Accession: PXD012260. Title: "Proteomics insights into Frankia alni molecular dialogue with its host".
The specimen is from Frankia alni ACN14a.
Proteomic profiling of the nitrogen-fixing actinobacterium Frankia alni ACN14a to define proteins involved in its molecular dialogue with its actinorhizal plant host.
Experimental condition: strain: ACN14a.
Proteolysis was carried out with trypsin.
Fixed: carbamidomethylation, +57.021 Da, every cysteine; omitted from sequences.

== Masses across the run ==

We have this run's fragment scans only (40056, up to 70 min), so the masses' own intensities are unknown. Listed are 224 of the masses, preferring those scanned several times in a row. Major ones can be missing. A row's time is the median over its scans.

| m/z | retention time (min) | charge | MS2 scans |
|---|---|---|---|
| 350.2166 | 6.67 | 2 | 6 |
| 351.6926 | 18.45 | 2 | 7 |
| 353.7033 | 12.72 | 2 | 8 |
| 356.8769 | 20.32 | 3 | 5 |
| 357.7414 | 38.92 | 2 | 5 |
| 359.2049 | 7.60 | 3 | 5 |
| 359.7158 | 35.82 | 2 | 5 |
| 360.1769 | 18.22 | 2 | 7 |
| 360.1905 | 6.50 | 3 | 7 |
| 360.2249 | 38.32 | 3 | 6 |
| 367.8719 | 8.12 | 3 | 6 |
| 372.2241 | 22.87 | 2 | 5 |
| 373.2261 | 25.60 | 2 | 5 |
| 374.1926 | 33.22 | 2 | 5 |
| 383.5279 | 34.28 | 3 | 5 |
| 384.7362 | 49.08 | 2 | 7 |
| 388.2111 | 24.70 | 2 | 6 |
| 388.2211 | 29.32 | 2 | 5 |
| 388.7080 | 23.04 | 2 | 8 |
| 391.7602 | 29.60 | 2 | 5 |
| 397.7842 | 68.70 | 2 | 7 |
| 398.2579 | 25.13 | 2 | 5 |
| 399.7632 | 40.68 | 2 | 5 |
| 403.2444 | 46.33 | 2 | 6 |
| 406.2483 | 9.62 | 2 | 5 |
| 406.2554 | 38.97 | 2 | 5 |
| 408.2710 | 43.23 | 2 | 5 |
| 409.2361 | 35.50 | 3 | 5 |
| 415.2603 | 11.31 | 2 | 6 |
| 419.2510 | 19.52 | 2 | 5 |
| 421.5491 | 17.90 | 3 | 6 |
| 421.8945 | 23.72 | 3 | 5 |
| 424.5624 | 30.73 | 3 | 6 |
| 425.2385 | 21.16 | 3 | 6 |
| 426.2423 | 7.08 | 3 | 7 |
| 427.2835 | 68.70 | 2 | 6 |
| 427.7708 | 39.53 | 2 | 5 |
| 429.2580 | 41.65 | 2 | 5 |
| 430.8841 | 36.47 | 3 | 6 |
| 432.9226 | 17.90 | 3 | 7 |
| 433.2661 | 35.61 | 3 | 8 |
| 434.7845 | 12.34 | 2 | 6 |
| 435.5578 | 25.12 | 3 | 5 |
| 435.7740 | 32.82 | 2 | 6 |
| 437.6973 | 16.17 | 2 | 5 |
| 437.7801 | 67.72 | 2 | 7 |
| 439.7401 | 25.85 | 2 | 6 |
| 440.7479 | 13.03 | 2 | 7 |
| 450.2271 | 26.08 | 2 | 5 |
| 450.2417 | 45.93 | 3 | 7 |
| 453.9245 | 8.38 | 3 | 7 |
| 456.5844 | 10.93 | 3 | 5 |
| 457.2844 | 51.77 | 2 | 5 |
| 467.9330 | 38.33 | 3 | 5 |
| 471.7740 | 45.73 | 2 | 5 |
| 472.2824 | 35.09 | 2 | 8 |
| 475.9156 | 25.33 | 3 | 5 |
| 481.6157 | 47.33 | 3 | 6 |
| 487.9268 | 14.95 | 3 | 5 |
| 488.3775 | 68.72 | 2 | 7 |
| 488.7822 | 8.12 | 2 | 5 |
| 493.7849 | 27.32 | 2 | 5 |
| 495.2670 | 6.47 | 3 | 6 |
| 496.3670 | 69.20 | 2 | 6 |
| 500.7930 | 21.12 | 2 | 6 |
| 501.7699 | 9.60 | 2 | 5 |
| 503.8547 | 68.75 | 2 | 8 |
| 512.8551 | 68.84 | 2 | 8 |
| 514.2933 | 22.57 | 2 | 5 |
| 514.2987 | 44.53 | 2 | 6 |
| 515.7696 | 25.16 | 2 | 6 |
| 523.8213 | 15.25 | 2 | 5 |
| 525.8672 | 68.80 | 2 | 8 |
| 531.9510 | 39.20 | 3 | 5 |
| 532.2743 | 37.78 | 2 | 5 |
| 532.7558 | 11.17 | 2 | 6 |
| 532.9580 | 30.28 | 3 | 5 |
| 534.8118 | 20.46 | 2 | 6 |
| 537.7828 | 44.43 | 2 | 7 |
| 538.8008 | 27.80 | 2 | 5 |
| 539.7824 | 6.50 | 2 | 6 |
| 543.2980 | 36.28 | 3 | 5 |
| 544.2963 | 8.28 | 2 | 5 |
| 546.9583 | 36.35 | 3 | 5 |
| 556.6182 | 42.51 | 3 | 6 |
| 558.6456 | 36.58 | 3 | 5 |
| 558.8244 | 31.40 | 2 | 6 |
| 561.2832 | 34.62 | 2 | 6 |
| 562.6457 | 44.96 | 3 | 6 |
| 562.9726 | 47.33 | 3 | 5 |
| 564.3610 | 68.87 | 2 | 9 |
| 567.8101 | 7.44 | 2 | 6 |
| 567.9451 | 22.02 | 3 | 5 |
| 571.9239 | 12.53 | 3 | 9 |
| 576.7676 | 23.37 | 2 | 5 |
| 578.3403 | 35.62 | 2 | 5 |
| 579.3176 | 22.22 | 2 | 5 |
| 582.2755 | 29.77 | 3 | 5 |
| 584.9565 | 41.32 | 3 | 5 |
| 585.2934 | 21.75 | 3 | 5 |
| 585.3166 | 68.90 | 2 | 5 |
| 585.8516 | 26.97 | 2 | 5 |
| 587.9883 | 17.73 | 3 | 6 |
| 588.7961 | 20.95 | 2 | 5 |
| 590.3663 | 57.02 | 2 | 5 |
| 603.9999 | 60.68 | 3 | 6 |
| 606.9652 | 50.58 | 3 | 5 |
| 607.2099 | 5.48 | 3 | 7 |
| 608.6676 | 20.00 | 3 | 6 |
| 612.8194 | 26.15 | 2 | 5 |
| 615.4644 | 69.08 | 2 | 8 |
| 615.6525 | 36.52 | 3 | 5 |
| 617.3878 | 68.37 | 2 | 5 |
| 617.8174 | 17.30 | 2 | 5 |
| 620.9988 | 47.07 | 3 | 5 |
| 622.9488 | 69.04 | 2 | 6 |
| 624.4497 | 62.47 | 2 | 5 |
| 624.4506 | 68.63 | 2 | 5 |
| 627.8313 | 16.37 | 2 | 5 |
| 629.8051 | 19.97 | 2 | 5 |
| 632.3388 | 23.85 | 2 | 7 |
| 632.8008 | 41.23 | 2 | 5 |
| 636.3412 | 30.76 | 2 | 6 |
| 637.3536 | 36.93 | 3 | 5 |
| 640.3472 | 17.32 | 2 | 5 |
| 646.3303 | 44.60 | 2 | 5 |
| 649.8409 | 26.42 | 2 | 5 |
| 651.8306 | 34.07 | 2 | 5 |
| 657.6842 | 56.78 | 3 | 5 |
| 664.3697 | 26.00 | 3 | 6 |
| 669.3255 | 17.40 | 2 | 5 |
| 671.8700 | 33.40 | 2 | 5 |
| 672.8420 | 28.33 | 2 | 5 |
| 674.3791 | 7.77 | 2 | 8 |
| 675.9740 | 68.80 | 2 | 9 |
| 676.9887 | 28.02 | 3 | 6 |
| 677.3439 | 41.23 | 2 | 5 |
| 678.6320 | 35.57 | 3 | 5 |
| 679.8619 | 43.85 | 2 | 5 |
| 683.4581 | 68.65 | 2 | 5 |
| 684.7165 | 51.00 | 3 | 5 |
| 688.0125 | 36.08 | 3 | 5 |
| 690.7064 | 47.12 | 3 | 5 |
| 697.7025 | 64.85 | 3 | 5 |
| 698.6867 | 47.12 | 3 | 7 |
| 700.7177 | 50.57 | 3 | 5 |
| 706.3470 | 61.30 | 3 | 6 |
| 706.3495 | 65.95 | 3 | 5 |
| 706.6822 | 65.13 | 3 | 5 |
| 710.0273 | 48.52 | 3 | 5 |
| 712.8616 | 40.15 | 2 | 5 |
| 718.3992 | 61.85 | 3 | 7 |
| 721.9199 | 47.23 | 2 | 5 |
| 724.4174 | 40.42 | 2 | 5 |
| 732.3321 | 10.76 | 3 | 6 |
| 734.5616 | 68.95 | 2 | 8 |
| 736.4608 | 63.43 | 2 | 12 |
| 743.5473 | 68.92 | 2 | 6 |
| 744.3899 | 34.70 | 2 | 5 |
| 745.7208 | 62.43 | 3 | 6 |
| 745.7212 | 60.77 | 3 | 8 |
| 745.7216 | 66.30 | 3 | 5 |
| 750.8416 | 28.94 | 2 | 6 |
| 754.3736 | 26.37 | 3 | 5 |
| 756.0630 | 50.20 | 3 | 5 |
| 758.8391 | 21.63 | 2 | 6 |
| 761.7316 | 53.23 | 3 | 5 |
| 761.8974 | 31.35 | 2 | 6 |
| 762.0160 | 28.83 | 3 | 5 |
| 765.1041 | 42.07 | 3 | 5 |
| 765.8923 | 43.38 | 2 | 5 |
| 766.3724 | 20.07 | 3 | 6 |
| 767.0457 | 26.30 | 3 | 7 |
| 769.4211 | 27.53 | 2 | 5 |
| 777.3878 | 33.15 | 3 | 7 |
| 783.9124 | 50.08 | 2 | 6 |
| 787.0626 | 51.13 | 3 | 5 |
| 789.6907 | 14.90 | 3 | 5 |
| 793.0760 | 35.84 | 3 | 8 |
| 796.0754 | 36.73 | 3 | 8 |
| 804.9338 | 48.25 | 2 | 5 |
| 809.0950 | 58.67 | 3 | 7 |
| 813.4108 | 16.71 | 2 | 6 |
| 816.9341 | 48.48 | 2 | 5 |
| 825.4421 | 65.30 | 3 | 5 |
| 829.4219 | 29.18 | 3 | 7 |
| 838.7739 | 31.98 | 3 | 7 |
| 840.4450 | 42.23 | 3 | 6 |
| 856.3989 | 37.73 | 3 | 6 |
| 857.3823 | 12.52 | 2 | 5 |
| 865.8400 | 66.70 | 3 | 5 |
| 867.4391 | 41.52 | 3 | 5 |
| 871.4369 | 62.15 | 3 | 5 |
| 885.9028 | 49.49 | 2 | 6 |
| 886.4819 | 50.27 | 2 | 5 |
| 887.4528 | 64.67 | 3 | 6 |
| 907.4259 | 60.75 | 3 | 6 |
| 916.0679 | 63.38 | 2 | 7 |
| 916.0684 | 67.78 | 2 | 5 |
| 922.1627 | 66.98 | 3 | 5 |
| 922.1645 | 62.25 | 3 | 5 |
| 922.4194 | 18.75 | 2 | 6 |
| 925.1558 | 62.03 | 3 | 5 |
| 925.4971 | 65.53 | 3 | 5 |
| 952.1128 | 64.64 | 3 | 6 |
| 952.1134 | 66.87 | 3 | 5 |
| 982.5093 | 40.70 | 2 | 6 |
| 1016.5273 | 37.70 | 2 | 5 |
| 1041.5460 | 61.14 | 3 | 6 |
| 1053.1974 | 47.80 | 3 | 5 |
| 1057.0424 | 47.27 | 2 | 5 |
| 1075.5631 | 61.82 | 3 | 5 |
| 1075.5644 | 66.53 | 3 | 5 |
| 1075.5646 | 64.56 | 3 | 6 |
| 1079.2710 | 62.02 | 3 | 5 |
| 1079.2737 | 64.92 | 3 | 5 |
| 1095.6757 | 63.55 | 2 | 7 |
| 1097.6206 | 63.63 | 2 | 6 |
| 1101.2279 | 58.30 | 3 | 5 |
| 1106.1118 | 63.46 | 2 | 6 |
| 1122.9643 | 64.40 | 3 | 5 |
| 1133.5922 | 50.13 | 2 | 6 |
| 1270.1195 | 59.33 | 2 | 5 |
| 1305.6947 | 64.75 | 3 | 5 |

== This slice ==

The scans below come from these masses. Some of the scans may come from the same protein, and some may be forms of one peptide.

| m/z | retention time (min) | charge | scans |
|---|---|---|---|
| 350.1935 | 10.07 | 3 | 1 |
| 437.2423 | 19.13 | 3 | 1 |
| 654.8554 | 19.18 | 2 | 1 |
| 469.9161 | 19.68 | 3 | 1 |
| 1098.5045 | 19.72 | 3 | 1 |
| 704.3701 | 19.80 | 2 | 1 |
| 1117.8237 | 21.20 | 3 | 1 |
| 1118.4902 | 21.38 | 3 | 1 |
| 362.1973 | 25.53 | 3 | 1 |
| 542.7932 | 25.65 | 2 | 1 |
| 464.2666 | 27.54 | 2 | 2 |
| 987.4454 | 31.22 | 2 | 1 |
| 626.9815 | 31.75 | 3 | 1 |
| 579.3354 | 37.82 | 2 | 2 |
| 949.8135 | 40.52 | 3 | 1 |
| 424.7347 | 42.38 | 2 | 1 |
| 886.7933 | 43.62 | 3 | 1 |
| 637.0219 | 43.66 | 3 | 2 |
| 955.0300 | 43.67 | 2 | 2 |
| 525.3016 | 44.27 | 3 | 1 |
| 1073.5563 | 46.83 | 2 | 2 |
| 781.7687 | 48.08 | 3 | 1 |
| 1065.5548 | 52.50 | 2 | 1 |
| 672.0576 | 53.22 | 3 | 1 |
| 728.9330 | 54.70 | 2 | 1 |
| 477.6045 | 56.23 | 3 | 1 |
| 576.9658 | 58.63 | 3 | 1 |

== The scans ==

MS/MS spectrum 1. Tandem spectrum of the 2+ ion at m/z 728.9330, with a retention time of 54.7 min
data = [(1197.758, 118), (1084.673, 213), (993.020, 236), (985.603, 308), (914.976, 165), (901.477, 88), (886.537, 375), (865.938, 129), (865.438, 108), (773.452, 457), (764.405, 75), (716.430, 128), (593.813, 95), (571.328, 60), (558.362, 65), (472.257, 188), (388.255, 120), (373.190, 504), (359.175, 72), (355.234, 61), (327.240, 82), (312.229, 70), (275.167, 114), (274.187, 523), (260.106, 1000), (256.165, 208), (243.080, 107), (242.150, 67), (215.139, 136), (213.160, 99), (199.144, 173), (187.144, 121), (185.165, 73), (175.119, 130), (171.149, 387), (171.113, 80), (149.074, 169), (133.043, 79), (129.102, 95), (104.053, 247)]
Fragment matches:
388.255: y4
558.362: y6 +GL
716.430: y8 +GT
773.452: y9 +G
886.537: y10 +I
985.603: y11 +V
1084.673: y12 +V
1197.758: y13 +I
260.106: b2 +MQ
373.190: b3 +I
472.257: b4 +V
571.328: b5 +V
129.102: y1-H2O
243.080: b2-NH3
171.113: IG internal
171.149: VV-CO internal
185.165: IV-CO internal
199.144: VV internal
213.160: IV internal
242.150: QI internal
312.229: IVV internal
355.234: LIGA internal
104.053: M immonium
Candidates: {"MQIVVIGGTGLIGAK": 0.99}
From: NAD(P)-binding domain-containing protein (FRAAL3819, Q0RJ51)

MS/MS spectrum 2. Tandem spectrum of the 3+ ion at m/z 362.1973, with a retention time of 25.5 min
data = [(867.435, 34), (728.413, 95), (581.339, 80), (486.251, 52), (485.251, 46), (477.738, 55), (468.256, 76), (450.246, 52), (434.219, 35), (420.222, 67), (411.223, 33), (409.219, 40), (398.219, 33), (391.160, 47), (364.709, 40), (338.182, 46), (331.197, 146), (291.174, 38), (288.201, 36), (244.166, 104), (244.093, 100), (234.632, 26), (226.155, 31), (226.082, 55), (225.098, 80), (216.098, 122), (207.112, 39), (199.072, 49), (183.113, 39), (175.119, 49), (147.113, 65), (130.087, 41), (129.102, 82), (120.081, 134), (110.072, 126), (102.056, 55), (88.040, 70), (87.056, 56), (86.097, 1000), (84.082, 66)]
Fragment matches:
147.113: y1 +K
244.166: y2 +P
331.197: y3 +S
468.256: y4 +H
234.632: y4²⁺
581.339: y5 +L
291.174: y5²⁺
728.413: y6 +F
364.709: y6²⁺
486.251: y8²⁺ +NE
129.102: y1-H2O
130.087: y1-NH3
226.155: y2-H2O
450.246: y4-H2O
420.222: y7-H2O²⁺
477.738: y8-NH3²⁺
216.098: NE-CO internal
225.098: HS internal
226.082: NE-H2O internal
244.093: NE internal
338.182: LHS internal
391.160: NEF internal
398.219: FLH internal
485.251: FLHS internal
84.082: K-NH3 immonium
86.097: L/I immonium
87.056: N immonium
102.056: E immonium
110.072: H immonium
120.081: F immonium
Candidates: {"INEFLHSPK": 0.99}
From: Uncharacterized protein (FRAAL1024, Q0RRX6)

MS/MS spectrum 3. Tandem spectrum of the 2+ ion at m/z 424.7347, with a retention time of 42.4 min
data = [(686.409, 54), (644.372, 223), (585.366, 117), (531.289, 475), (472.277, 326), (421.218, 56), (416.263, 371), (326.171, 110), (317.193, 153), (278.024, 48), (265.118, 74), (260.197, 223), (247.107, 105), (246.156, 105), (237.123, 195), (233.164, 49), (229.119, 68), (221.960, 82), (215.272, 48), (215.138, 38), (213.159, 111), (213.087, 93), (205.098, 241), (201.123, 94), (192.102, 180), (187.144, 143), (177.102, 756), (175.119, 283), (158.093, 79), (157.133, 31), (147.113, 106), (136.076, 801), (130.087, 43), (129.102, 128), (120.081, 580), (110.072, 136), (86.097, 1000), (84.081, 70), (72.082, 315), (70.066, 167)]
Fragment matches:
175.119: y1 +R
246.156: y2 +A
317.193: y3 +A
416.263: y4 +V
531.289: y5 +D
644.372: y6 +L
205.098: b2 +GF
158.093: y1-NH3
177.102: a2
201.123: LD-CO internal
229.119: LD internal
72.082: V immonium
86.097: L/I immonium
120.081: F immonium
Candidates: {"GFLDVAAR": 0.99}
From: DUF4139 domain-containing protein (FRAAL0646, Q0RSY4)

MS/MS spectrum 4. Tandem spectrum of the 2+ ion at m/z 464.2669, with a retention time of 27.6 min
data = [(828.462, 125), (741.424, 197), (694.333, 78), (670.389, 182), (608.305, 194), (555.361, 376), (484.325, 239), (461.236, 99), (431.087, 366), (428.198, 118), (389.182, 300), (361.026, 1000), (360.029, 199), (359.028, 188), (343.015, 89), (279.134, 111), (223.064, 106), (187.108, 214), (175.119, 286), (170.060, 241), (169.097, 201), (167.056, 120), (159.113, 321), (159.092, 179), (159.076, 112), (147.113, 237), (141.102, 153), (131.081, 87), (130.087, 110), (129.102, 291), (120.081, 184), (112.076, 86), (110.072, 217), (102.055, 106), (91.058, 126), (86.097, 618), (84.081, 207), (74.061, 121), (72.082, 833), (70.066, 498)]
Fragment matches:
175.119: y1 +R
484.325: y4 +PLV
555.361: y5 +A
670.389: y6 +D
741.424: y7 +A
828.462: y8 +S
187.108: b2 +VS
169.097: b2-H2O
159.113: a2
131.081: SA-CO internal
159.076: SA internal
70.066: P immonium
72.082: V immonium
86.097: L/I immonium
Candidates: {"VSADAPLVR": 0.99}
From: DNA replication and repair protein RecF (recF, Q0RUP6)

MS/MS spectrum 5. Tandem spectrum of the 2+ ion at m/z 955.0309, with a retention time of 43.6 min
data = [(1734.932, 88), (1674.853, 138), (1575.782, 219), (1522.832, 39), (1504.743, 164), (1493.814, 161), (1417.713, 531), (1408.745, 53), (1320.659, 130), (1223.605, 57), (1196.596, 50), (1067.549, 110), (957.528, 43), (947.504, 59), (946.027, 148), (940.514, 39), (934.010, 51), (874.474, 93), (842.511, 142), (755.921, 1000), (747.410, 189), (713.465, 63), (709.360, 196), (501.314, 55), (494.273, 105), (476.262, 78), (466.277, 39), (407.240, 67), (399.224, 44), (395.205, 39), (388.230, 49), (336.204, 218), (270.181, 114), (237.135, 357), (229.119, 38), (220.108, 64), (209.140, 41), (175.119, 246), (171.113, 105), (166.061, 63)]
Fragment matches:
175.119: y1 +R
388.230: y4 +AAA
501.314: y5 +I
713.465: y7 +LV
842.511: y8 +E
957.528: y9 +D
755.921: y15²⁺
171.113: b2 +AV
270.181: b3 +V
399.224: b4 +E
1067.549: b11
1196.596: b12 +E
1408.745: b14 +LV
1734.932: b18
940.514: y9-NH3
1493.814: y15-NH3
747.410: y15-NH3²⁺
946.027: parent-H2O²⁺
229.119: VE internal
Candidates: {"AVVEPGGSVRDELVIAAAR": 0.99}
From: Bifunctional purine biosynthesis protein PurH (purH, Q0RRJ4)
Probable co-eluting peptide: VHVASPPGYEPFEQVVR/2 at m/z 955.99, with b2 237.135, b3 336.204, b4 407.240, b5 494.273, y7 874.474, y10 1223.605, y11 1320.659, y12 1417.713, y13 1504.743, y14 1575.782, y15 1674.853

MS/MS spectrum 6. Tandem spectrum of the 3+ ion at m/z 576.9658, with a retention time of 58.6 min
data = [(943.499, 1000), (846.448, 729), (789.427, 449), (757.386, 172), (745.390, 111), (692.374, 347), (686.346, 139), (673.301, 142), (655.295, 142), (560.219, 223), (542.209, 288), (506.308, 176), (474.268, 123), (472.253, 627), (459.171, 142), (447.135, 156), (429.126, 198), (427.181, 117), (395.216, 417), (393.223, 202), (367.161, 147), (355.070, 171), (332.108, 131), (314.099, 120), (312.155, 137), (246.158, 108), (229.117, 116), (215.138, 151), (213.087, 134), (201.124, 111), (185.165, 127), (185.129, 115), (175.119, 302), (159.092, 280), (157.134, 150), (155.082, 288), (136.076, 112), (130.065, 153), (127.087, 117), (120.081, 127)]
Fragment matches:
175.119: y1 +R
246.158: y2 +A
393.223: y3 +F
506.308: y4 +L
692.374: y6 +DA
789.427: y7 +P
395.216: y7²⁺
846.448: y8 +G
943.499: y9 +P
472.253: y9²⁺
229.117: b2 +LD
459.171: b4 +DD
560.219: b5 +T
673.301: b6 +L
542.209: b5-H2O
655.295: b6-H2O
201.124: a2
127.087: PG-CO internal
155.082: PG internal
157.134: AL-CO internal
185.129: AL internal
213.087: PD internal
215.138: TL internal
314.099: DDT-H2O internal
332.108: DDT internal
367.161: PGPD internal
447.135: DDDT internal
120.081: F immonium
Candidates: {"LDDDTLLPGPDALFAR": 0.99}
From: NAD(P)-binding domain-containing protein (FRAAL3819, Q0RJ51)

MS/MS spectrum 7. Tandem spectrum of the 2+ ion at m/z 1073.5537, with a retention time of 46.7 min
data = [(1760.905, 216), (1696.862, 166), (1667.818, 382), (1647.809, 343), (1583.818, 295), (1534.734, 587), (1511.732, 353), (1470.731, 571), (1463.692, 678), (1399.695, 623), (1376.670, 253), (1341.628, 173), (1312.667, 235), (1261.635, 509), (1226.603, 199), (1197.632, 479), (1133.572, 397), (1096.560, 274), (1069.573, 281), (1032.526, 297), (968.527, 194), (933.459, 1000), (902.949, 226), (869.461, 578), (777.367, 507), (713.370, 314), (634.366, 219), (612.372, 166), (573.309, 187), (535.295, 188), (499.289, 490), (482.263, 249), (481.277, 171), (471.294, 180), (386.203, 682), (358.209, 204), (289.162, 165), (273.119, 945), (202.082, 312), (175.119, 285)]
Fragment matches:
175.119: y1 +R
289.162: y2 +N
573.309: y5 +GQV
777.367: y7 +GM(+15.99)
933.459: y9 +GV
1032.526: y10 +V
1133.572: y11 +T
1261.635: y13 +GA
1376.670: y14 +D
1463.692: y15 +S
1534.734: y16 +A
1647.809: y17 +L
1760.905: y18 +L
202.082: b2 +SN
273.119: b3 +A
386.203: b4 +I
499.289: b5 +L
612.372: b6 +L
713.370: y7-CH4SO
869.461: y9-CH4SO
968.527: y10-CH4SO
1069.573: y11-CH4SO
1197.632: y13-CH4SO
1312.667: y14-CH4SO
1399.695: y15-CH4SO
1470.731: y16-CH4SO
1583.818: y17-CH4SO
481.277: b5-H2O
482.263: b5-NH3
1096.560: b12-H2O
358.209: a4
471.294: a5
Candidates: {"SNAILLASDGATVGVGM(+15.99)GQVNR": 0.99}
From: Bifunctional purine biosynthesis protein PurH (purH, Q0RRJ4)

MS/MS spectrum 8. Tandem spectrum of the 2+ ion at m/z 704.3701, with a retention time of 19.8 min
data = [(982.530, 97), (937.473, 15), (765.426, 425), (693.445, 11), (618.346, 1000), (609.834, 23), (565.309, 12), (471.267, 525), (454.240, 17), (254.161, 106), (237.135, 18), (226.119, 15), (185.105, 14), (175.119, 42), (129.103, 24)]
Fragment matches:
175.119: y1 +R
471.267: y4 +PQA
982.530: y9
618.346: y11²⁺ +PR
937.473: b9
454.240: y4-NH3
609.834: y11-NH3²⁺
226.119: PQ internal
254.161: PR internal
Candidates: {"GDPRPVVTDPQAR": 0.90}
From: NAD(P)-binding domain-containing protein (FRAAL3819, Q0RJ51)

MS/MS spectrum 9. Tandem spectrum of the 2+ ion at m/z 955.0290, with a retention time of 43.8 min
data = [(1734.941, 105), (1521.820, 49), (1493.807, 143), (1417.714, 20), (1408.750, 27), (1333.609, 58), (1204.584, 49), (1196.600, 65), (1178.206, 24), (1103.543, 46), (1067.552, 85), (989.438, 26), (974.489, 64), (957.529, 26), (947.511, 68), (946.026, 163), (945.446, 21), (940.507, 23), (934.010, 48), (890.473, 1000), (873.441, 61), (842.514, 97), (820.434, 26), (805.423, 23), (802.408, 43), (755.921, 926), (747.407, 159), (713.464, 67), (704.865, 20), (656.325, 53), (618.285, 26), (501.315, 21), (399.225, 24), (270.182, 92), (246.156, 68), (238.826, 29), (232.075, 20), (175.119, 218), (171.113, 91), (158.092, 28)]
Same precursor as scan 5 and at about the same time. Shared peaks include that scan's b14, b18, y1, y5, y7, y8, y9 and y15²⁺.
Fragment matches:
175.119: y1 +R
246.156: y2 +A
501.315: y5 +IAA
713.464: y7 +LV
842.514: y8 +E
957.529: y9 +D
755.921: y15²⁺
820.434: y16²⁺ +E
171.113: b2 +AV
270.182: b3 +V
399.225: b4 +E
1067.552: b11
1196.600: b12 +E
1408.750: b14 +LV
1521.820: b15 +I
1734.941: b18 +AAA
158.092: y1-NH3
940.507: y9-NH3
1493.807: y15-NH3
747.407: y15-NH3²⁺
946.026: parent-H2O²⁺
Candidates: {"AVVEPGGSVRDELVIAAAR": 0.99}
From: Bifunctional purine biosynthesis protein PurH (purH, Q0RRJ4)

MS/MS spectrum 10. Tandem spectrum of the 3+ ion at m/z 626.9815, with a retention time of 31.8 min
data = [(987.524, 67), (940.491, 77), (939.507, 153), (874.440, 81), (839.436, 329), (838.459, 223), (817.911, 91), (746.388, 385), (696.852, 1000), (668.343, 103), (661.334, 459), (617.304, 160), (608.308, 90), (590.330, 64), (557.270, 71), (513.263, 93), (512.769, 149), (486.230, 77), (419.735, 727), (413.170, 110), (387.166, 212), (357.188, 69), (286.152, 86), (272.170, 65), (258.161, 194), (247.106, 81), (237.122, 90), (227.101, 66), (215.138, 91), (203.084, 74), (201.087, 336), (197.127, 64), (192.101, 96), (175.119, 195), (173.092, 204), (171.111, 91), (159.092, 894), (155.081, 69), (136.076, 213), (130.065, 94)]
Fragment matches:
175.119: y1 +R
272.170: y2 +P
838.459: y9
419.735: y9²⁺
512.769: y11²⁺ +AD
661.334: y14²⁺ +APE
696.852: y15²⁺ +A
746.388: y16²⁺ +V
201.087: b2 +AE
387.166: b3 +W
486.230: b4 +V
557.270: b5 +A
617.304: y13-NH3²⁺
173.092: a2
155.081: GP internal
171.111: VA internal
227.101: PE internal
258.161: WV-CO internal
286.152: WV internal
159.092: W immonium
Candidates: {"AEWVAAPEADGGPAGARPR isolated at M+1": 0.90}
From: DUF1232 domain-containing protein (FRAAL5916, Q0RDC8)

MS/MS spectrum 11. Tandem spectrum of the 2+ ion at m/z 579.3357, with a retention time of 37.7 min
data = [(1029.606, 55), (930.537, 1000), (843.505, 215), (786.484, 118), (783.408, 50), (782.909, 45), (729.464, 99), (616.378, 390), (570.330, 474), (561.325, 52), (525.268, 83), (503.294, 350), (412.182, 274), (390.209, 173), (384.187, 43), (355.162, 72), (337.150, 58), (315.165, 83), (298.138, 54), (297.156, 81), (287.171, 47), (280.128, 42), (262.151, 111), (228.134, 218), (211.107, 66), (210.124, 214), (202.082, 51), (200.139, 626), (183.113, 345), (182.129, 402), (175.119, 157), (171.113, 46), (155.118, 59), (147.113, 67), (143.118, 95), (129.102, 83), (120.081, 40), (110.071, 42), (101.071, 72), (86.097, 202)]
Fragment matches:
175.119: y1 +R
262.151: y2 +S
390.209: y3 +Q
503.294: y4 +L
616.378: y5 +L
729.464: y6 +L
786.484: y7 +G
843.505: y8 +G
930.537: y9 +S
1029.606: y10 +V
228.134: b2 +QV
315.165: b3 +S
210.124: b2-H2O
211.107: b2-NH3
297.156: b3-H2O
298.138: b3-NH3
355.162: b4-NH3
412.182: b5-NH3
525.268: b6-NH3
101.071: a1
200.139: a2
287.171: a3
570.330: parent-H2O²⁺
143.118: GL-CO internal
171.113: GL internal
202.082: SGG internal
86.097: L/I immonium
Candidates: {"QVSGGLLLQSR": 0.99}
From: Bifunctional purine biosynthesis protein PurH (purH, Q0RRJ4)

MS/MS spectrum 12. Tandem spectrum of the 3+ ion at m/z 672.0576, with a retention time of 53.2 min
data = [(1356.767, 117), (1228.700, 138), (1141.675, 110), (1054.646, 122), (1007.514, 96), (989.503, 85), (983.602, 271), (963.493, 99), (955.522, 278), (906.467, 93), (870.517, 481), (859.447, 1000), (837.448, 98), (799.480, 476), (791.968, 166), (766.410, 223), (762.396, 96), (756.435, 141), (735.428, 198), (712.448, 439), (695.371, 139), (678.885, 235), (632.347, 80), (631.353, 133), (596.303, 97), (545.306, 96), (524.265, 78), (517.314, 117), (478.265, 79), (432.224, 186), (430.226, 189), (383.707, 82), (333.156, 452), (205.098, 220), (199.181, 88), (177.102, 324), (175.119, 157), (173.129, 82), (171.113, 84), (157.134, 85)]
Fragment matches:
712.448: y7
799.480: y8 +S
870.517: y9 +A
983.602: y10 +L
1054.646: y11 +A
1141.675: y12 +S
1228.700: y13 +S
1356.767: y15 +GA
678.885: y15²⁺
735.428: y16²⁺ +I
791.968: y17²⁺ +L
205.098: b2 +GF
333.156: b3 +Q
432.224: b4 +V
545.306: b5 +L
177.102: a2
517.314: a5
171.113: IG internal
Candidates: {"GFQVLIGASSALASPAGALRK": 0.90}
From: DUF1232 domain-containing protein (FRAAL5916, Q0RDC8)

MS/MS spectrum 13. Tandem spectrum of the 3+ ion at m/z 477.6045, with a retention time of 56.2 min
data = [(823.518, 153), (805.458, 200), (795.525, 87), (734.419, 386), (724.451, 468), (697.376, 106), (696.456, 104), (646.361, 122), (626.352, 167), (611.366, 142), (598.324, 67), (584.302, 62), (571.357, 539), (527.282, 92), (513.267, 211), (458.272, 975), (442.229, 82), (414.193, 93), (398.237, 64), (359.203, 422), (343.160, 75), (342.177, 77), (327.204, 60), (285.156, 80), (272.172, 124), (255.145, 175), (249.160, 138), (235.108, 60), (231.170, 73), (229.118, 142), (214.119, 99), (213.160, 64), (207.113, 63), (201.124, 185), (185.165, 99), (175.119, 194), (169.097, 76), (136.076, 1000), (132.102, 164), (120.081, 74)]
Fragment matches:
175.119: y1 +R
272.172: y2 +P
359.203: y3 +S
458.272: y4 +V
571.357: y5 +L
734.419: y6 +Y
805.458: y7 +A
229.118: b2 +VE
442.229: b5 +AAA
513.267: b6 +A
626.352: b7 +L
255.145: y2-NH3
342.177: y3-NH3
201.124: a2
185.165: LV-CO internal
207.113: AY-CO internal
213.160: LV internal
214.119: AAA internal
235.108: AY internal
285.156: AAAA internal
327.204: AAAL internal
343.160: EAAA internal
136.076: Y immonium
Candidates: {"VEAAAALAYLVSPR": 0.99}
From: DUF1232 domain-containing protein (FRAAL5916, Q0RDC8)

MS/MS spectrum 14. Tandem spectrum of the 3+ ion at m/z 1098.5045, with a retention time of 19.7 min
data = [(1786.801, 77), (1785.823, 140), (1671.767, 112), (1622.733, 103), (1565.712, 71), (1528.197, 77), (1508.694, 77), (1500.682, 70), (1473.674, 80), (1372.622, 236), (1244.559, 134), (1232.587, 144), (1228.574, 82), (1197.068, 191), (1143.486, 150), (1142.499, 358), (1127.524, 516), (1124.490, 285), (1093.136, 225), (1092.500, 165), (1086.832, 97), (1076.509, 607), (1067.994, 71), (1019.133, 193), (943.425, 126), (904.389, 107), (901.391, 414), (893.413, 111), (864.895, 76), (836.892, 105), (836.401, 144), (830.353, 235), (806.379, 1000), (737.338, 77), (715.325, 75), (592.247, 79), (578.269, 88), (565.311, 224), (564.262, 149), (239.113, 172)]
Fragment matches:
806.379: y8
1127.524: y11 +PSH
564.262: y11²⁺
1228.574: y12 +T
1372.622: y14 +GS
1473.674: y15 +T
737.338: y15²⁺
1671.767: y17 +PT
836.401: y17²⁺
864.895: y18²⁺ +G
1785.823: y19 +G
893.413: y19²⁺
1076.509: y23²⁺
1197.068: y26²⁺ +PGS
1232.587: y27²⁺ +A
1528.197: y33²⁺
1019.133: y33³⁺
239.113: b2 +TH
578.269: b6
715.325: b7 +H
830.353: b8 +D
901.391: b9 +A
1142.499: b12 +PGS
1508.694: b16
1565.712: b17 +G
1622.733: b18 +G
1244.559: b27²⁺
1067.994: y23-NH3²⁺
1124.490: b12-H2O
1092.500: parent-H2O³⁺
Candidates: {"THGPGQHDAPGSPPTAGGPTTGSTPSHPGGYGAER": 0.90}
From: Uncharacterized protein (FRAAL1024, Q0RRX6)

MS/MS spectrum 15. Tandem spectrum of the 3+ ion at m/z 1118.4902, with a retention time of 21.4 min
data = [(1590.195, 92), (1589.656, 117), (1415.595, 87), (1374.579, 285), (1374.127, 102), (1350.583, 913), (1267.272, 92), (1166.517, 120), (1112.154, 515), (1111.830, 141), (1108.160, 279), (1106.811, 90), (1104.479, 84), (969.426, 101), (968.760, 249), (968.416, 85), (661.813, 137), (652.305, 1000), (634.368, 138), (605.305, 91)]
Fragment matches:
652.305: y6
1166.517: y12
661.813: y13²⁺ +R
605.305: b5
1350.583: b30²⁺
1111.830: parent-H2O³⁺
1112.154: parent-NH3³⁺
Candidates: {"GYVERPSGSGGSGSGGSGSGYGERPSSGADAGYGER isolated at M+2": 0.60}
From: Uncharacterized protein (FRAAL1024, Q0RRX6), if the peptide is right

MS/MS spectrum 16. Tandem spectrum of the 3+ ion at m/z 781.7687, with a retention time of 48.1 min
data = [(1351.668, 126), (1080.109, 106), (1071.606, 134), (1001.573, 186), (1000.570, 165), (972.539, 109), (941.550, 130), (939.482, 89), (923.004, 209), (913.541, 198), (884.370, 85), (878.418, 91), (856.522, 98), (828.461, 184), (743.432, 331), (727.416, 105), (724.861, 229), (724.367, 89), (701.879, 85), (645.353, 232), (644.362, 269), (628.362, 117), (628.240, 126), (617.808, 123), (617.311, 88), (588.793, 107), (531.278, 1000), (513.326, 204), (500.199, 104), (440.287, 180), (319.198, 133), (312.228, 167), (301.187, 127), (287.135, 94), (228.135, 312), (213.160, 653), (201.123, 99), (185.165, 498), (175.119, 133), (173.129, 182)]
Fragment matches:
175.119: y1 +R
727.416: y7
828.461: y8 +T
941.550: y9 +L
923.004: y17²⁺
972.539: y18²⁺ +V
287.135: b3 +GQT
531.278: b10²⁺
588.793: b11²⁺ +D
701.879: b13²⁺ +LL
Candidates: {"GQTLVGPHRDDLLLTVDGLPAR": 0.90}
From: DNA replication and repair protein RecF (recF, Q0RUP6)
Probable co-eluting peptide: IVVQPSDAEQTTASGIVIPDTAK/3 at m/z 780.75, with b2 213.160, b3 312.228, y3 319.198, b4 440.287, y6 644.362, y7 743.432, y9 913.541, b9 939.482, y10 1000.570, y11 1071.606

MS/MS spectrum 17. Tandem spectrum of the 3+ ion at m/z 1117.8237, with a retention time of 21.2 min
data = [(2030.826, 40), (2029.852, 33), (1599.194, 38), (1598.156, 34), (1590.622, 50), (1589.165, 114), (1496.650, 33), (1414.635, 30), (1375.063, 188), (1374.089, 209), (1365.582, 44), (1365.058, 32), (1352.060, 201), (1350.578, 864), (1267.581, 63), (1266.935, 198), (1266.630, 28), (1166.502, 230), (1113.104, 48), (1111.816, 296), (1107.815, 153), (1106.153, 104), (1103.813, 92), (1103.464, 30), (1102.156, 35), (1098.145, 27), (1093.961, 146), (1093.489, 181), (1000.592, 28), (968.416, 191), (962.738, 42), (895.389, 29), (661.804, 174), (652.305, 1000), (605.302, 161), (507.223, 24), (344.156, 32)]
Fragment matches:
652.305: y6
895.389: y9 +GAD
1166.502: y12 +PSS
661.804: y13²⁺ +R
1374.089: y31²⁺
605.302: b5
2029.852: b23
1093.489: b24²⁺ +R
1350.578: b30²⁺
1414.635: b32²⁺ +AG
1589.165: b35²⁺ +YGE
344.156: y3-NH3
507.223: y4-NH3
1365.058: y31-H2O²⁺
1365.582: y31-NH3²⁺
1111.816: parent-H2O³⁺
Candidates: {"GYVERPSGSGGSGSGGSGSGYGERPSSGADAGYGER": 0.60}
From: Uncharacterized protein (FRAAL1024, Q0RRX6), if the peptide is right

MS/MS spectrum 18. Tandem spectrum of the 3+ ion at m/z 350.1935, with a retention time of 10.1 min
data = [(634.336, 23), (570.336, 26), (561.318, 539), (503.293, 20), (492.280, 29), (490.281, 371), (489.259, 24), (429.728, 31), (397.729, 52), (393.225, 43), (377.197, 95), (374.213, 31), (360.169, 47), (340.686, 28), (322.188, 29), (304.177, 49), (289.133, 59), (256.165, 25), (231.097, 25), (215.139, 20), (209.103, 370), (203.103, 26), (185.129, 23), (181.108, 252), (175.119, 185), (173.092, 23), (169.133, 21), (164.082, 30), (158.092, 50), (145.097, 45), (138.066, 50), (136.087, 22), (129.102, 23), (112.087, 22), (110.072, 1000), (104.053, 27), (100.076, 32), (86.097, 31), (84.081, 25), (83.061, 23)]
Fragment matches:
175.119: y1 +R
209.103: b2 +HA
561.318: b5 +PRV
158.092: y1-NH3
181.108: a2
110.072: H immonium
112.087: R-NH3 immonium
Candidates: {"HAPRVPDTR": 0.65}
From: DUF4139 domain-containing protein (FRAAL0646, Q0RSY4), if the peptide is right

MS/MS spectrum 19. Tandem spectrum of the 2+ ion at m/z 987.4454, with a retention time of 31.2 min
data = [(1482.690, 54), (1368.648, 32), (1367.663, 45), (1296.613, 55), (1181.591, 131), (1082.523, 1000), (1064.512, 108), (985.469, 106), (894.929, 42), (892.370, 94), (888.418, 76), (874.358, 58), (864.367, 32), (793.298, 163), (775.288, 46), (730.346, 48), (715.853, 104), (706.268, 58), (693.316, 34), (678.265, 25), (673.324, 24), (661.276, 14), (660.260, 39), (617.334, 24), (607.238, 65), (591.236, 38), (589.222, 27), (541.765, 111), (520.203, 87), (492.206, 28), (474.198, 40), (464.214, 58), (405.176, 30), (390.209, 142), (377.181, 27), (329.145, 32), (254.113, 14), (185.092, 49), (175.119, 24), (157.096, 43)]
Fragment matches:
175.119: y1 +R
390.209: y4 +TGG
673.324: y7 +PAD
730.346: y8 +G
888.418: y10 +GT
985.469: y11 +P
1082.523: y12 +P
541.765: y12²⁺
1181.591: y13 +V
1296.613: y14 +D
1367.663: y15 +A
1482.690: y16 +D
185.092: b2 +SP
329.145: b4 +SG
492.206: b5 +Y
607.238: b6 +D
678.265: b7 +A
793.298: b8 +D
892.370: b9 +V
1064.512: y12-H2O
254.113: b3-H2O
474.198: b5-H2O
589.222: b6-H2O
660.260: b7-H2O
775.288: b8-H2O
874.358: b9-H2O
157.096: a2
464.214: a5
864.367: a9
405.176: PSGY internal
520.203: PSGYD internal
591.236: PSGYDA internal
Candidates: {"SPSGYDADVPPGTGPADTGGR": 0.99}
From: Uncharacterized protein (FRAAL1024, Q0RRX6)

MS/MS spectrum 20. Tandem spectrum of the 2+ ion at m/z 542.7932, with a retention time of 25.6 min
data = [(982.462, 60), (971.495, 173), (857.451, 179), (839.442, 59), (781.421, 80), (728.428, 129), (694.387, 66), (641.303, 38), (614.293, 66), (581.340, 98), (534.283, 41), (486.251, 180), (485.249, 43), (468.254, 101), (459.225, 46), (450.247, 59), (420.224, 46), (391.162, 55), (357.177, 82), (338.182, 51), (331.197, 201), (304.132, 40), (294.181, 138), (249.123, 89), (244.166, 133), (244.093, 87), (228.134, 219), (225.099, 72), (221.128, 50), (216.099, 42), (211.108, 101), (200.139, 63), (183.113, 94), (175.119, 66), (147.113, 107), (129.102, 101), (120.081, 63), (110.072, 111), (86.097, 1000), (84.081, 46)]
Same neutral mass as scan 2, in a different charge state and at about the same time. Shared peaks include scan 2's y1, y2, y3, y4, y5 and y8²⁺.
Fragment matches:
147.113: y1 +K
244.166: y2 +P
331.197: y3 +S
468.254: y4 +H
581.340: y5 +L
857.451: y7 +EF
971.495: y8 +N
486.251: y8²⁺
228.134: b2 +IN
357.177: b3 +E
129.102: y1-H2O
450.247: y4-H2O
839.442: y7-H2O
420.224: y7-H2O²⁺
211.108: b2-NH3
200.139: a2
534.283: parent-NH3²⁺
216.099: NE-CO internal
225.099: HS internal
244.093: NE internal
338.182: LHS internal
485.249: FLHS internal
84.081: K-NH3 immonium
86.097: L/I immonium
110.072: H immonium
120.081: F immonium
Candidates: {"INEFLHSPK": 0.99}
From: Uncharacterized protein (FRAAL1024, Q0RRX6)
Probable co-eluting peptide: M(+15.99)GVSPPVPER/2 at m/z 542.78, with y1 175.119, b3 304.132, b4 391.162, y6 694.387, y7 781.421

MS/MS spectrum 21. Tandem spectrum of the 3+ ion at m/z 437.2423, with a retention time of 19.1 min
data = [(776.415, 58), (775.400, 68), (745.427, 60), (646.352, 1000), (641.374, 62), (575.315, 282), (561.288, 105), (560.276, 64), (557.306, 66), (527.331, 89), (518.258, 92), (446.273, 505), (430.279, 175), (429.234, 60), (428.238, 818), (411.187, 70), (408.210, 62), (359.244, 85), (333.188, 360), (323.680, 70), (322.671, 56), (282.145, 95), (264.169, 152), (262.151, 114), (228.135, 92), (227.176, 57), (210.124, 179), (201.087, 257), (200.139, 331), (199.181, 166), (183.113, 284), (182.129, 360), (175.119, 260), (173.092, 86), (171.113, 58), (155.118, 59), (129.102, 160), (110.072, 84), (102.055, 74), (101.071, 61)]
Fragment matches:
175.119: y1 +R
359.244: y3 +AL
430.279: y4 +A
527.331: y5 +P
264.169: y5²⁺
641.374: y7 +GG
110.072: H immonium
Candidates: {"SATHTVAGGPAALR isolated at M+1": 0.80}
From: phosphate acyltransferase (FRAAL5805, Q0RDM9), if the peptide is right

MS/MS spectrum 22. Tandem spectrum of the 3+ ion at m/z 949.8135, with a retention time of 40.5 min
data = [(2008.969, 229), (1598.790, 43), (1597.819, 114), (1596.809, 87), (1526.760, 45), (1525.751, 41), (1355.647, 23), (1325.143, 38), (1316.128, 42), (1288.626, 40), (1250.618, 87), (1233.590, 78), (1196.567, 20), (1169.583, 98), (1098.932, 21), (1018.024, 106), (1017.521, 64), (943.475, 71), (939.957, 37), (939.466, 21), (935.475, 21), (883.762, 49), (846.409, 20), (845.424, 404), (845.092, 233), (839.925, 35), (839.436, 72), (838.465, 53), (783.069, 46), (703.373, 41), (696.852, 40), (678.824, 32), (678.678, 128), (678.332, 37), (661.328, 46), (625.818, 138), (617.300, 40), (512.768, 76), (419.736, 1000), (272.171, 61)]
Fragment matches:
272.171: y2 +PR
838.465: y9
419.736: y9²⁺
512.768: y11²⁺ +AD
1250.618: y13 +PE
625.818: y13²⁺
661.328: y14²⁺ +A
696.852: y15²⁺ +A
839.436: y17²⁺ +WV
939.466: y19²⁺ +AE
1017.521: y20²⁺ +R
845.092: y25³⁺
1169.583: b11
1355.647: b12 +W
678.332: b12²⁺
1525.751: b14 +VA
1596.809: b15 +A
2008.969: b19
935.475: y10-H2O
1233.590: y13-NH3
617.300: y13-NH3²⁺
1316.128: y26-NH3²⁺
943.475: parent-H2O³⁺
845.424: y25³⁺ isotope
1018.024: y20²⁺ isotope
1526.760: b14 isotope
1597.819: b15 isotope
Candidates: {"VVDGEVVDRAEWVAAPEADGGPAGARPR isolated at M+1": 0.90}
From: DUF1232 domain-containing protein (FRAAL5916, Q0RDC8)

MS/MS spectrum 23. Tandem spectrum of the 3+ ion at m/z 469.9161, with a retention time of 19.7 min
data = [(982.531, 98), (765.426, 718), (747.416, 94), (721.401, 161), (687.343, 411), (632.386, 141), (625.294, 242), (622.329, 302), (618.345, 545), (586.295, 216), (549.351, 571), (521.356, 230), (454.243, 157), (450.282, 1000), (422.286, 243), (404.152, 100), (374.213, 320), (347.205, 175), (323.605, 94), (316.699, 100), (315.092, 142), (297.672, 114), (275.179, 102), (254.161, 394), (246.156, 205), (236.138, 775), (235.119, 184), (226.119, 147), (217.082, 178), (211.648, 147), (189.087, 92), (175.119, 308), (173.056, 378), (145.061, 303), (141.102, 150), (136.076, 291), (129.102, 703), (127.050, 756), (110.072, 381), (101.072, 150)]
Same neutral mass as scan 8, in a different charge state and at about the same time. Recurring here: that scan's y1, y9 and y11²⁺.
Fragment matches:
175.119: y1 +R
246.156: y2 +A
374.213: y3 +Q
236.138: y4²⁺ +P
586.295: y5 +D
687.343: y6 +T
982.531: y9 +PVV
618.345: y11²⁺ +PR
173.056: b2 +GD
622.329: b6
721.401: b7 +V
454.243: y4-NH3
145.061: a2
450.282: PRPV internal
549.351: PRPVV internal
101.072: Q immonium
Candidates: {"GDPRPVVTDPQAR": 0.99}
From: NAD(P)-binding domain-containing protein (FRAAL3819, Q0RJ51)

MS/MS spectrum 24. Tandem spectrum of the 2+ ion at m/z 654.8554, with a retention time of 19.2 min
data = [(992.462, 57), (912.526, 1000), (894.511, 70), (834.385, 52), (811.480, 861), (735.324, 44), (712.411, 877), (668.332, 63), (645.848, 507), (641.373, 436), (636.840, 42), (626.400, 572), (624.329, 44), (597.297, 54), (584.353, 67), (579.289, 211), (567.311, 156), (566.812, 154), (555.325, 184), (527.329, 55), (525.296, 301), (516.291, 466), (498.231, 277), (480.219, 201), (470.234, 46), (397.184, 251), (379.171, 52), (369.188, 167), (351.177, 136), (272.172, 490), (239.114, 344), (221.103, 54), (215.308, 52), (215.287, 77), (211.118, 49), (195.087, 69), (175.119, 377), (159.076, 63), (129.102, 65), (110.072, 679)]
Fragment matches:
175.119: y1 +R
527.329: y5
584.353: y6 +G
641.373: y7 +G
712.411: y8 +A
811.480: y9 +V
912.526: y10 +T
525.296: y11²⁺ +H
159.076: b2 +SA
397.184: b4 +TH
498.231: b5 +T
597.297: b6 +V
668.332: b7 +A
894.511: y10-H2O
516.291: y11-H2O²⁺
566.812: y12-H2O²⁺
567.311: y12-NH3²⁺
379.171: b4-H2O
480.219: b5-H2O
579.289: b6-H2O
369.188: a4
470.234: a5
645.848: parent-H2O²⁺
211.118: TH-CO internal
221.103: TH-H2O internal
239.114: TH internal
110.072: H immonium
Candidates: {"SATHTVAGGPAALR": 0.99}
From: phosphate acyltransferase (FRAAL5805, Q0RDM9)

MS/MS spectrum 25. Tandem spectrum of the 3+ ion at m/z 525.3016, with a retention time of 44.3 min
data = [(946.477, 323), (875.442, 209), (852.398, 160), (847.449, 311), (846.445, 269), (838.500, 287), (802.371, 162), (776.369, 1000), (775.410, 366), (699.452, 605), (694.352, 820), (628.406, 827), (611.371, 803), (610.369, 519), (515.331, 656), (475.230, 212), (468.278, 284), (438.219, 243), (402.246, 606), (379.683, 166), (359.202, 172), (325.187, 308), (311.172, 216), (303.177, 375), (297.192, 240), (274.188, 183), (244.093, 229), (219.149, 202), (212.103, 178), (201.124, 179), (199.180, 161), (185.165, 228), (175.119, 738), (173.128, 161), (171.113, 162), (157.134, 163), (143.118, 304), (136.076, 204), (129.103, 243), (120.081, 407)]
Fragment matches: no assignments
Candidates: not identified

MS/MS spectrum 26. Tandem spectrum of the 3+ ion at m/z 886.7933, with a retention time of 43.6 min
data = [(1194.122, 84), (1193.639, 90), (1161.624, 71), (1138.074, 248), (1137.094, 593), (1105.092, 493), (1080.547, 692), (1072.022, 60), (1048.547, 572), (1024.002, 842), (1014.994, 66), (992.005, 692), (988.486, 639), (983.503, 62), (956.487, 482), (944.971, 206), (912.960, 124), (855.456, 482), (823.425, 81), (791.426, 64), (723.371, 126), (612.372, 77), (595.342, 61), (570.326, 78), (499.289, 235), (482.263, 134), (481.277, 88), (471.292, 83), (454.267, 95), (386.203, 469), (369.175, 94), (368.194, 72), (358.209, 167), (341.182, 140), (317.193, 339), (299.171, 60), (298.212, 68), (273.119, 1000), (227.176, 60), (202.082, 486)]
Against scan 7, this peptide measures about 512.27 Da heavier. The peaks in common include that scan's b2, b3, b4, b5 and b6.
Fragment matches:
317.193: y3 +AAR
723.371: y14²⁺
823.425: y16²⁺ +TV
944.971: y19²⁺ +DGA
988.486: y20²⁺ +S
1024.002: y21²⁺ +A
1080.547: y22²⁺ +L
1137.094: y23²⁺ +L
1193.639: y24²⁺ +I
202.082: b2 +SN
273.119: b3 +A
386.203: b4 +I
499.289: b5 +L
612.372: b6 +L
791.426: y16-CH4SO²⁺
956.487: y20-CH4SO²⁺
992.005: y21-CH4SO²⁺
1014.994: y21-H2O²⁺
1048.547: y22-CH4SO²⁺
1105.092: y23-CH4SO²⁺
1161.624: y24-CH4SO²⁺
368.194: b4-H2O
369.175: b4-NH3
481.277: b5-H2O
482.263: b5-NH3
595.342: b6-NH3
358.209: a4
471.292: a5
227.176: IL internal
298.212: AIL internal
299.171: NAI internal
Candidates: {"SNAILLASDGATVGVGM(+15.99)GQVNRVDAAR": 0.90}
From: Bifunctional purine biosynthesis protein PurH (purH, Q0RRJ4)

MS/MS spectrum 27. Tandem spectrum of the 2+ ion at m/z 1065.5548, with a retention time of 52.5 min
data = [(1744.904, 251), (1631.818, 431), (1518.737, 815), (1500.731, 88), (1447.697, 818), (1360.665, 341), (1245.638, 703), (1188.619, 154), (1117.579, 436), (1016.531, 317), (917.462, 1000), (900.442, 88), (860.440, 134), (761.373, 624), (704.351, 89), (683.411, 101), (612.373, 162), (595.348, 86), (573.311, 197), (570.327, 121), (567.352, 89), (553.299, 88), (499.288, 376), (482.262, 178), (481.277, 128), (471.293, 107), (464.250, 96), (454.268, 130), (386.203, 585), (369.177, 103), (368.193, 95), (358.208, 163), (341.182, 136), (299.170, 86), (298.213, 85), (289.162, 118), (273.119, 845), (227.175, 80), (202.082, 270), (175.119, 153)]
Relative to scan 7, the neutral mass is about 16.00 Da lighter. Recurring here: that scan's b2, b3, b4, b5, b6, y1, y2 and y5. Moved by the same mass: that scan's y7 to 761.373, y9 to 917.462, y10 to 1016.531, y11 to 1117.579, y13 to 1245.638.
Fragment matches:
175.119: y1 +R
289.162: y2 +N
573.311: y5 +GQV
704.351: y6 +M
761.373: y7 +G
860.440: y8 +V
917.462: y9 +G
1016.531: y10 +V
1117.579: y11 +T
1188.619: y12 +A
1245.638: y13 +G
1360.665: y14 +D
1447.697: y15 +S
1518.737: y16 +A
1631.818: y17 +L
1744.904: y18 +L
202.082: b2 +SN
273.119: b3 +A
386.203: b4 +I
499.288: b5 +L
612.373: b6 +L
683.411: b7 +A
900.442: y9-NH3
1500.731: y16-H2O
368.193: b4-H2O
369.177: b4-NH3
481.277: b5-H2O
482.262: b5-NH3
595.348: b6-NH3
358.208: a4
471.293: a5
227.175: IL internal
298.213: AIL internal
299.170: NAI internal
Candidates: {"SNAILLASDGATVGVGMGQVNR": 0.99}
From: Bifunctional purine biosynthesis protein PurH (purH, Q0RRJ4)

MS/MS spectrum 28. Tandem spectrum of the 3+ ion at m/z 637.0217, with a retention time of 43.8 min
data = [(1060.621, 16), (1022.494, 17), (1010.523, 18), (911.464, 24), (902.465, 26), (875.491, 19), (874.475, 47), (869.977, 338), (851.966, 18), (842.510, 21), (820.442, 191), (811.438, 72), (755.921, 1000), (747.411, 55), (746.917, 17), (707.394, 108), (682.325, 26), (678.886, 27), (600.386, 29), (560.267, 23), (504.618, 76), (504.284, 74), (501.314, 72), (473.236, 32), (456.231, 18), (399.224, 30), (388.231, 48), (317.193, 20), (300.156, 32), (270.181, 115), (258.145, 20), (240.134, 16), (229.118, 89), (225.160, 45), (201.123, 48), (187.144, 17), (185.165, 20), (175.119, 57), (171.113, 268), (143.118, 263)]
Same neutral mass as scan 9, in a different charge state and at about the same time. Recurring here: scan 9's b2, b3, b4, y1, y5, y8, y15²⁺ and y16²⁺.
Fragment matches:
175.119: y1 +R
317.193: y3 +AA
388.231: y4 +A
501.314: y5 +I
600.386: y6 +V
842.510: y8 +EL
678.886: y13²⁺
707.394: y14²⁺ +G
755.921: y15²⁺ +P
820.442: y16²⁺ +E
869.977: y17²⁺ +V
171.113: b2 +AV
270.181: b3 +V
399.224: b4 +E
746.917: y15-H2O²⁺
747.411: y15-NH3²⁺
811.438: y16-H2O²⁺
143.118: a2
201.123: VE-CO internal
229.118: VE internal
Candidates: {"AVVEPGGSVRDELVIAAAR": 0.99}
From: Bifunctional purine biosynthesis protein PurH (purH, Q0RRJ4)

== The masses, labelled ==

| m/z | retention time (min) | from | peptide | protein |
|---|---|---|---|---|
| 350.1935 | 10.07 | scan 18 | HAPRVPDTR (uncertain) | DUF4139 domain-containing protein (Q0RSY4), if the peptide is right |
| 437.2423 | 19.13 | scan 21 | SATHTVAGGPAALR isolated at M+1 (uncertain) | phosphate acyltransferase (Q0RDM9), if the peptide is right |
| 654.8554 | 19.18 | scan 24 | SATHTVAGGPAALR | phosphate acyltransferase (Q0RDM9) |
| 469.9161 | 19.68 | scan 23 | GDPRPVVTDPQAR | NAD(P)-binding domain-containing protein (Q0RJ51) |
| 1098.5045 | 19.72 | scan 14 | THGPGQHDAPGSPPTAGGPTTGSTPSHPGGYGAER | Uncharacterized protein (Q0RRX6) |
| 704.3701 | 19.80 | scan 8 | GDPRPVVTDPQAR | NAD(P)-binding domain-containing protein (Q0RJ51) |
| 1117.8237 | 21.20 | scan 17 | GYVERPSGSGGSGSGGSGSGYGERPSSGADAGYGER (uncertain) | Uncharacterized protein (Q0RRX6), if the peptide is right |
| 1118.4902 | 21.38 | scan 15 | GYVERPSGSGGSGSGGSGSGYGERPSSGADAGYGER isolated at M+2 (uncertain) | Uncharacterized protein (Q0RRX6), if the peptide is right |
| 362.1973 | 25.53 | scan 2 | INEFLHSPK | Uncharacterized protein (Q0RRX6) |
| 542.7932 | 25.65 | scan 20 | INEFLHSPK | Uncharacterized protein (Q0RRX6) |
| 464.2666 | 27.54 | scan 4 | VSADAPLVR | recF |
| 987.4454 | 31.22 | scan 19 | SPSGYDADVPPGTGPADTGGR | Uncharacterized protein (Q0RRX6) |
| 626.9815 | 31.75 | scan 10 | AEWVAAPEADGGPAGARPR isolated at M+1 | DUF1232 domain-containing protein (Q0RDC8) |
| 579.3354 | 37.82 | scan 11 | QVSGGLLLQSR | purH |
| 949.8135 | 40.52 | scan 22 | VVDGEVVDRAEWVAAPEADGGPAGARPR isolated at M+1 | DUF1232 domain-containing protein (Q0RDC8) |
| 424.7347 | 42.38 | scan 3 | GFLDVAAR | DUF4139 domain-containing protein (Q0RSY4) |
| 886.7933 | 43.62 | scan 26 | SNAILLASDGATVGVGM(+15.99)GQVNRVDAAR | purH |
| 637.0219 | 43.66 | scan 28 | AVVEPGGSVRDELVIAAAR | purH |
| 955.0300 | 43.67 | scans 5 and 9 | AVVEPGGSVRDELVIAAAR | purH |
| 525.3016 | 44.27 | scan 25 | unassigned | - |
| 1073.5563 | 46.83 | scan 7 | SNAILLASDGATVGVGM(+15.99)GQVNR | purH |
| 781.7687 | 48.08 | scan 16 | GQTLVGPHRDDLLLTVDGLPAR | recF |
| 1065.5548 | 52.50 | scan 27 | SNAILLASDGATVGVGMGQVNR | purH |
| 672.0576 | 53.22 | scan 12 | GFQVLIGASSALASPAGALRK | DUF1232 domain-containing protein (Q0RDC8) |
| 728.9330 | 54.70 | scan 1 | MQIVVIGGTGLIGAK | NAD(P)-binding domain-containing protein (Q0RJ51) |
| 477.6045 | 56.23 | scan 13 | VEAAAALAYLVSPR | DUF1232 domain-containing protein (Q0RDC8) |
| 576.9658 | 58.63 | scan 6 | LDDDTLLPGPDALFAR | NAD(P)-binding domain-containing protein (Q0RJ51) |

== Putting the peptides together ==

- Scans 1, 6, 8 and 23: 3 peptides of NAD(P)-binding domain-containing protein (FRAAL3819, Q0RJ51). These scans cover residues 1-15, 204-216 and 222-237 of its 253 residues.
- Scans 2, 14, 19 and 20: 3 peptides of Uncharacterized protein (FRAAL1024, Q0RRX6). These scans cover residues 8-16, 48-82 and 119-139 of its 142 residues. Scans 15 and 17 may belong here too.
- Scans 4 and 16: 2 peptides of DNA replication and repair protein RecF (recF, Q0RUP6). These scans cover residues 54-62 and 268-289 of its 378 residues.
- Scans 5, 7, 9, 11, 26, 27 and 28: 4 peptides of Bifunctional purine biosynthesis protein PurH (purH, Q0RRJ4). These scans cover residues 400-410, 451-477 and 514-532 of its 548 residues.
- Scans 10, 12, 13 and 22: 4 peptides of DUF1232 domain-containing protein (FRAAL5916, Q0RDC8). These scans cover residues 42-55, 100-120 and 157-184 of its 196 residues.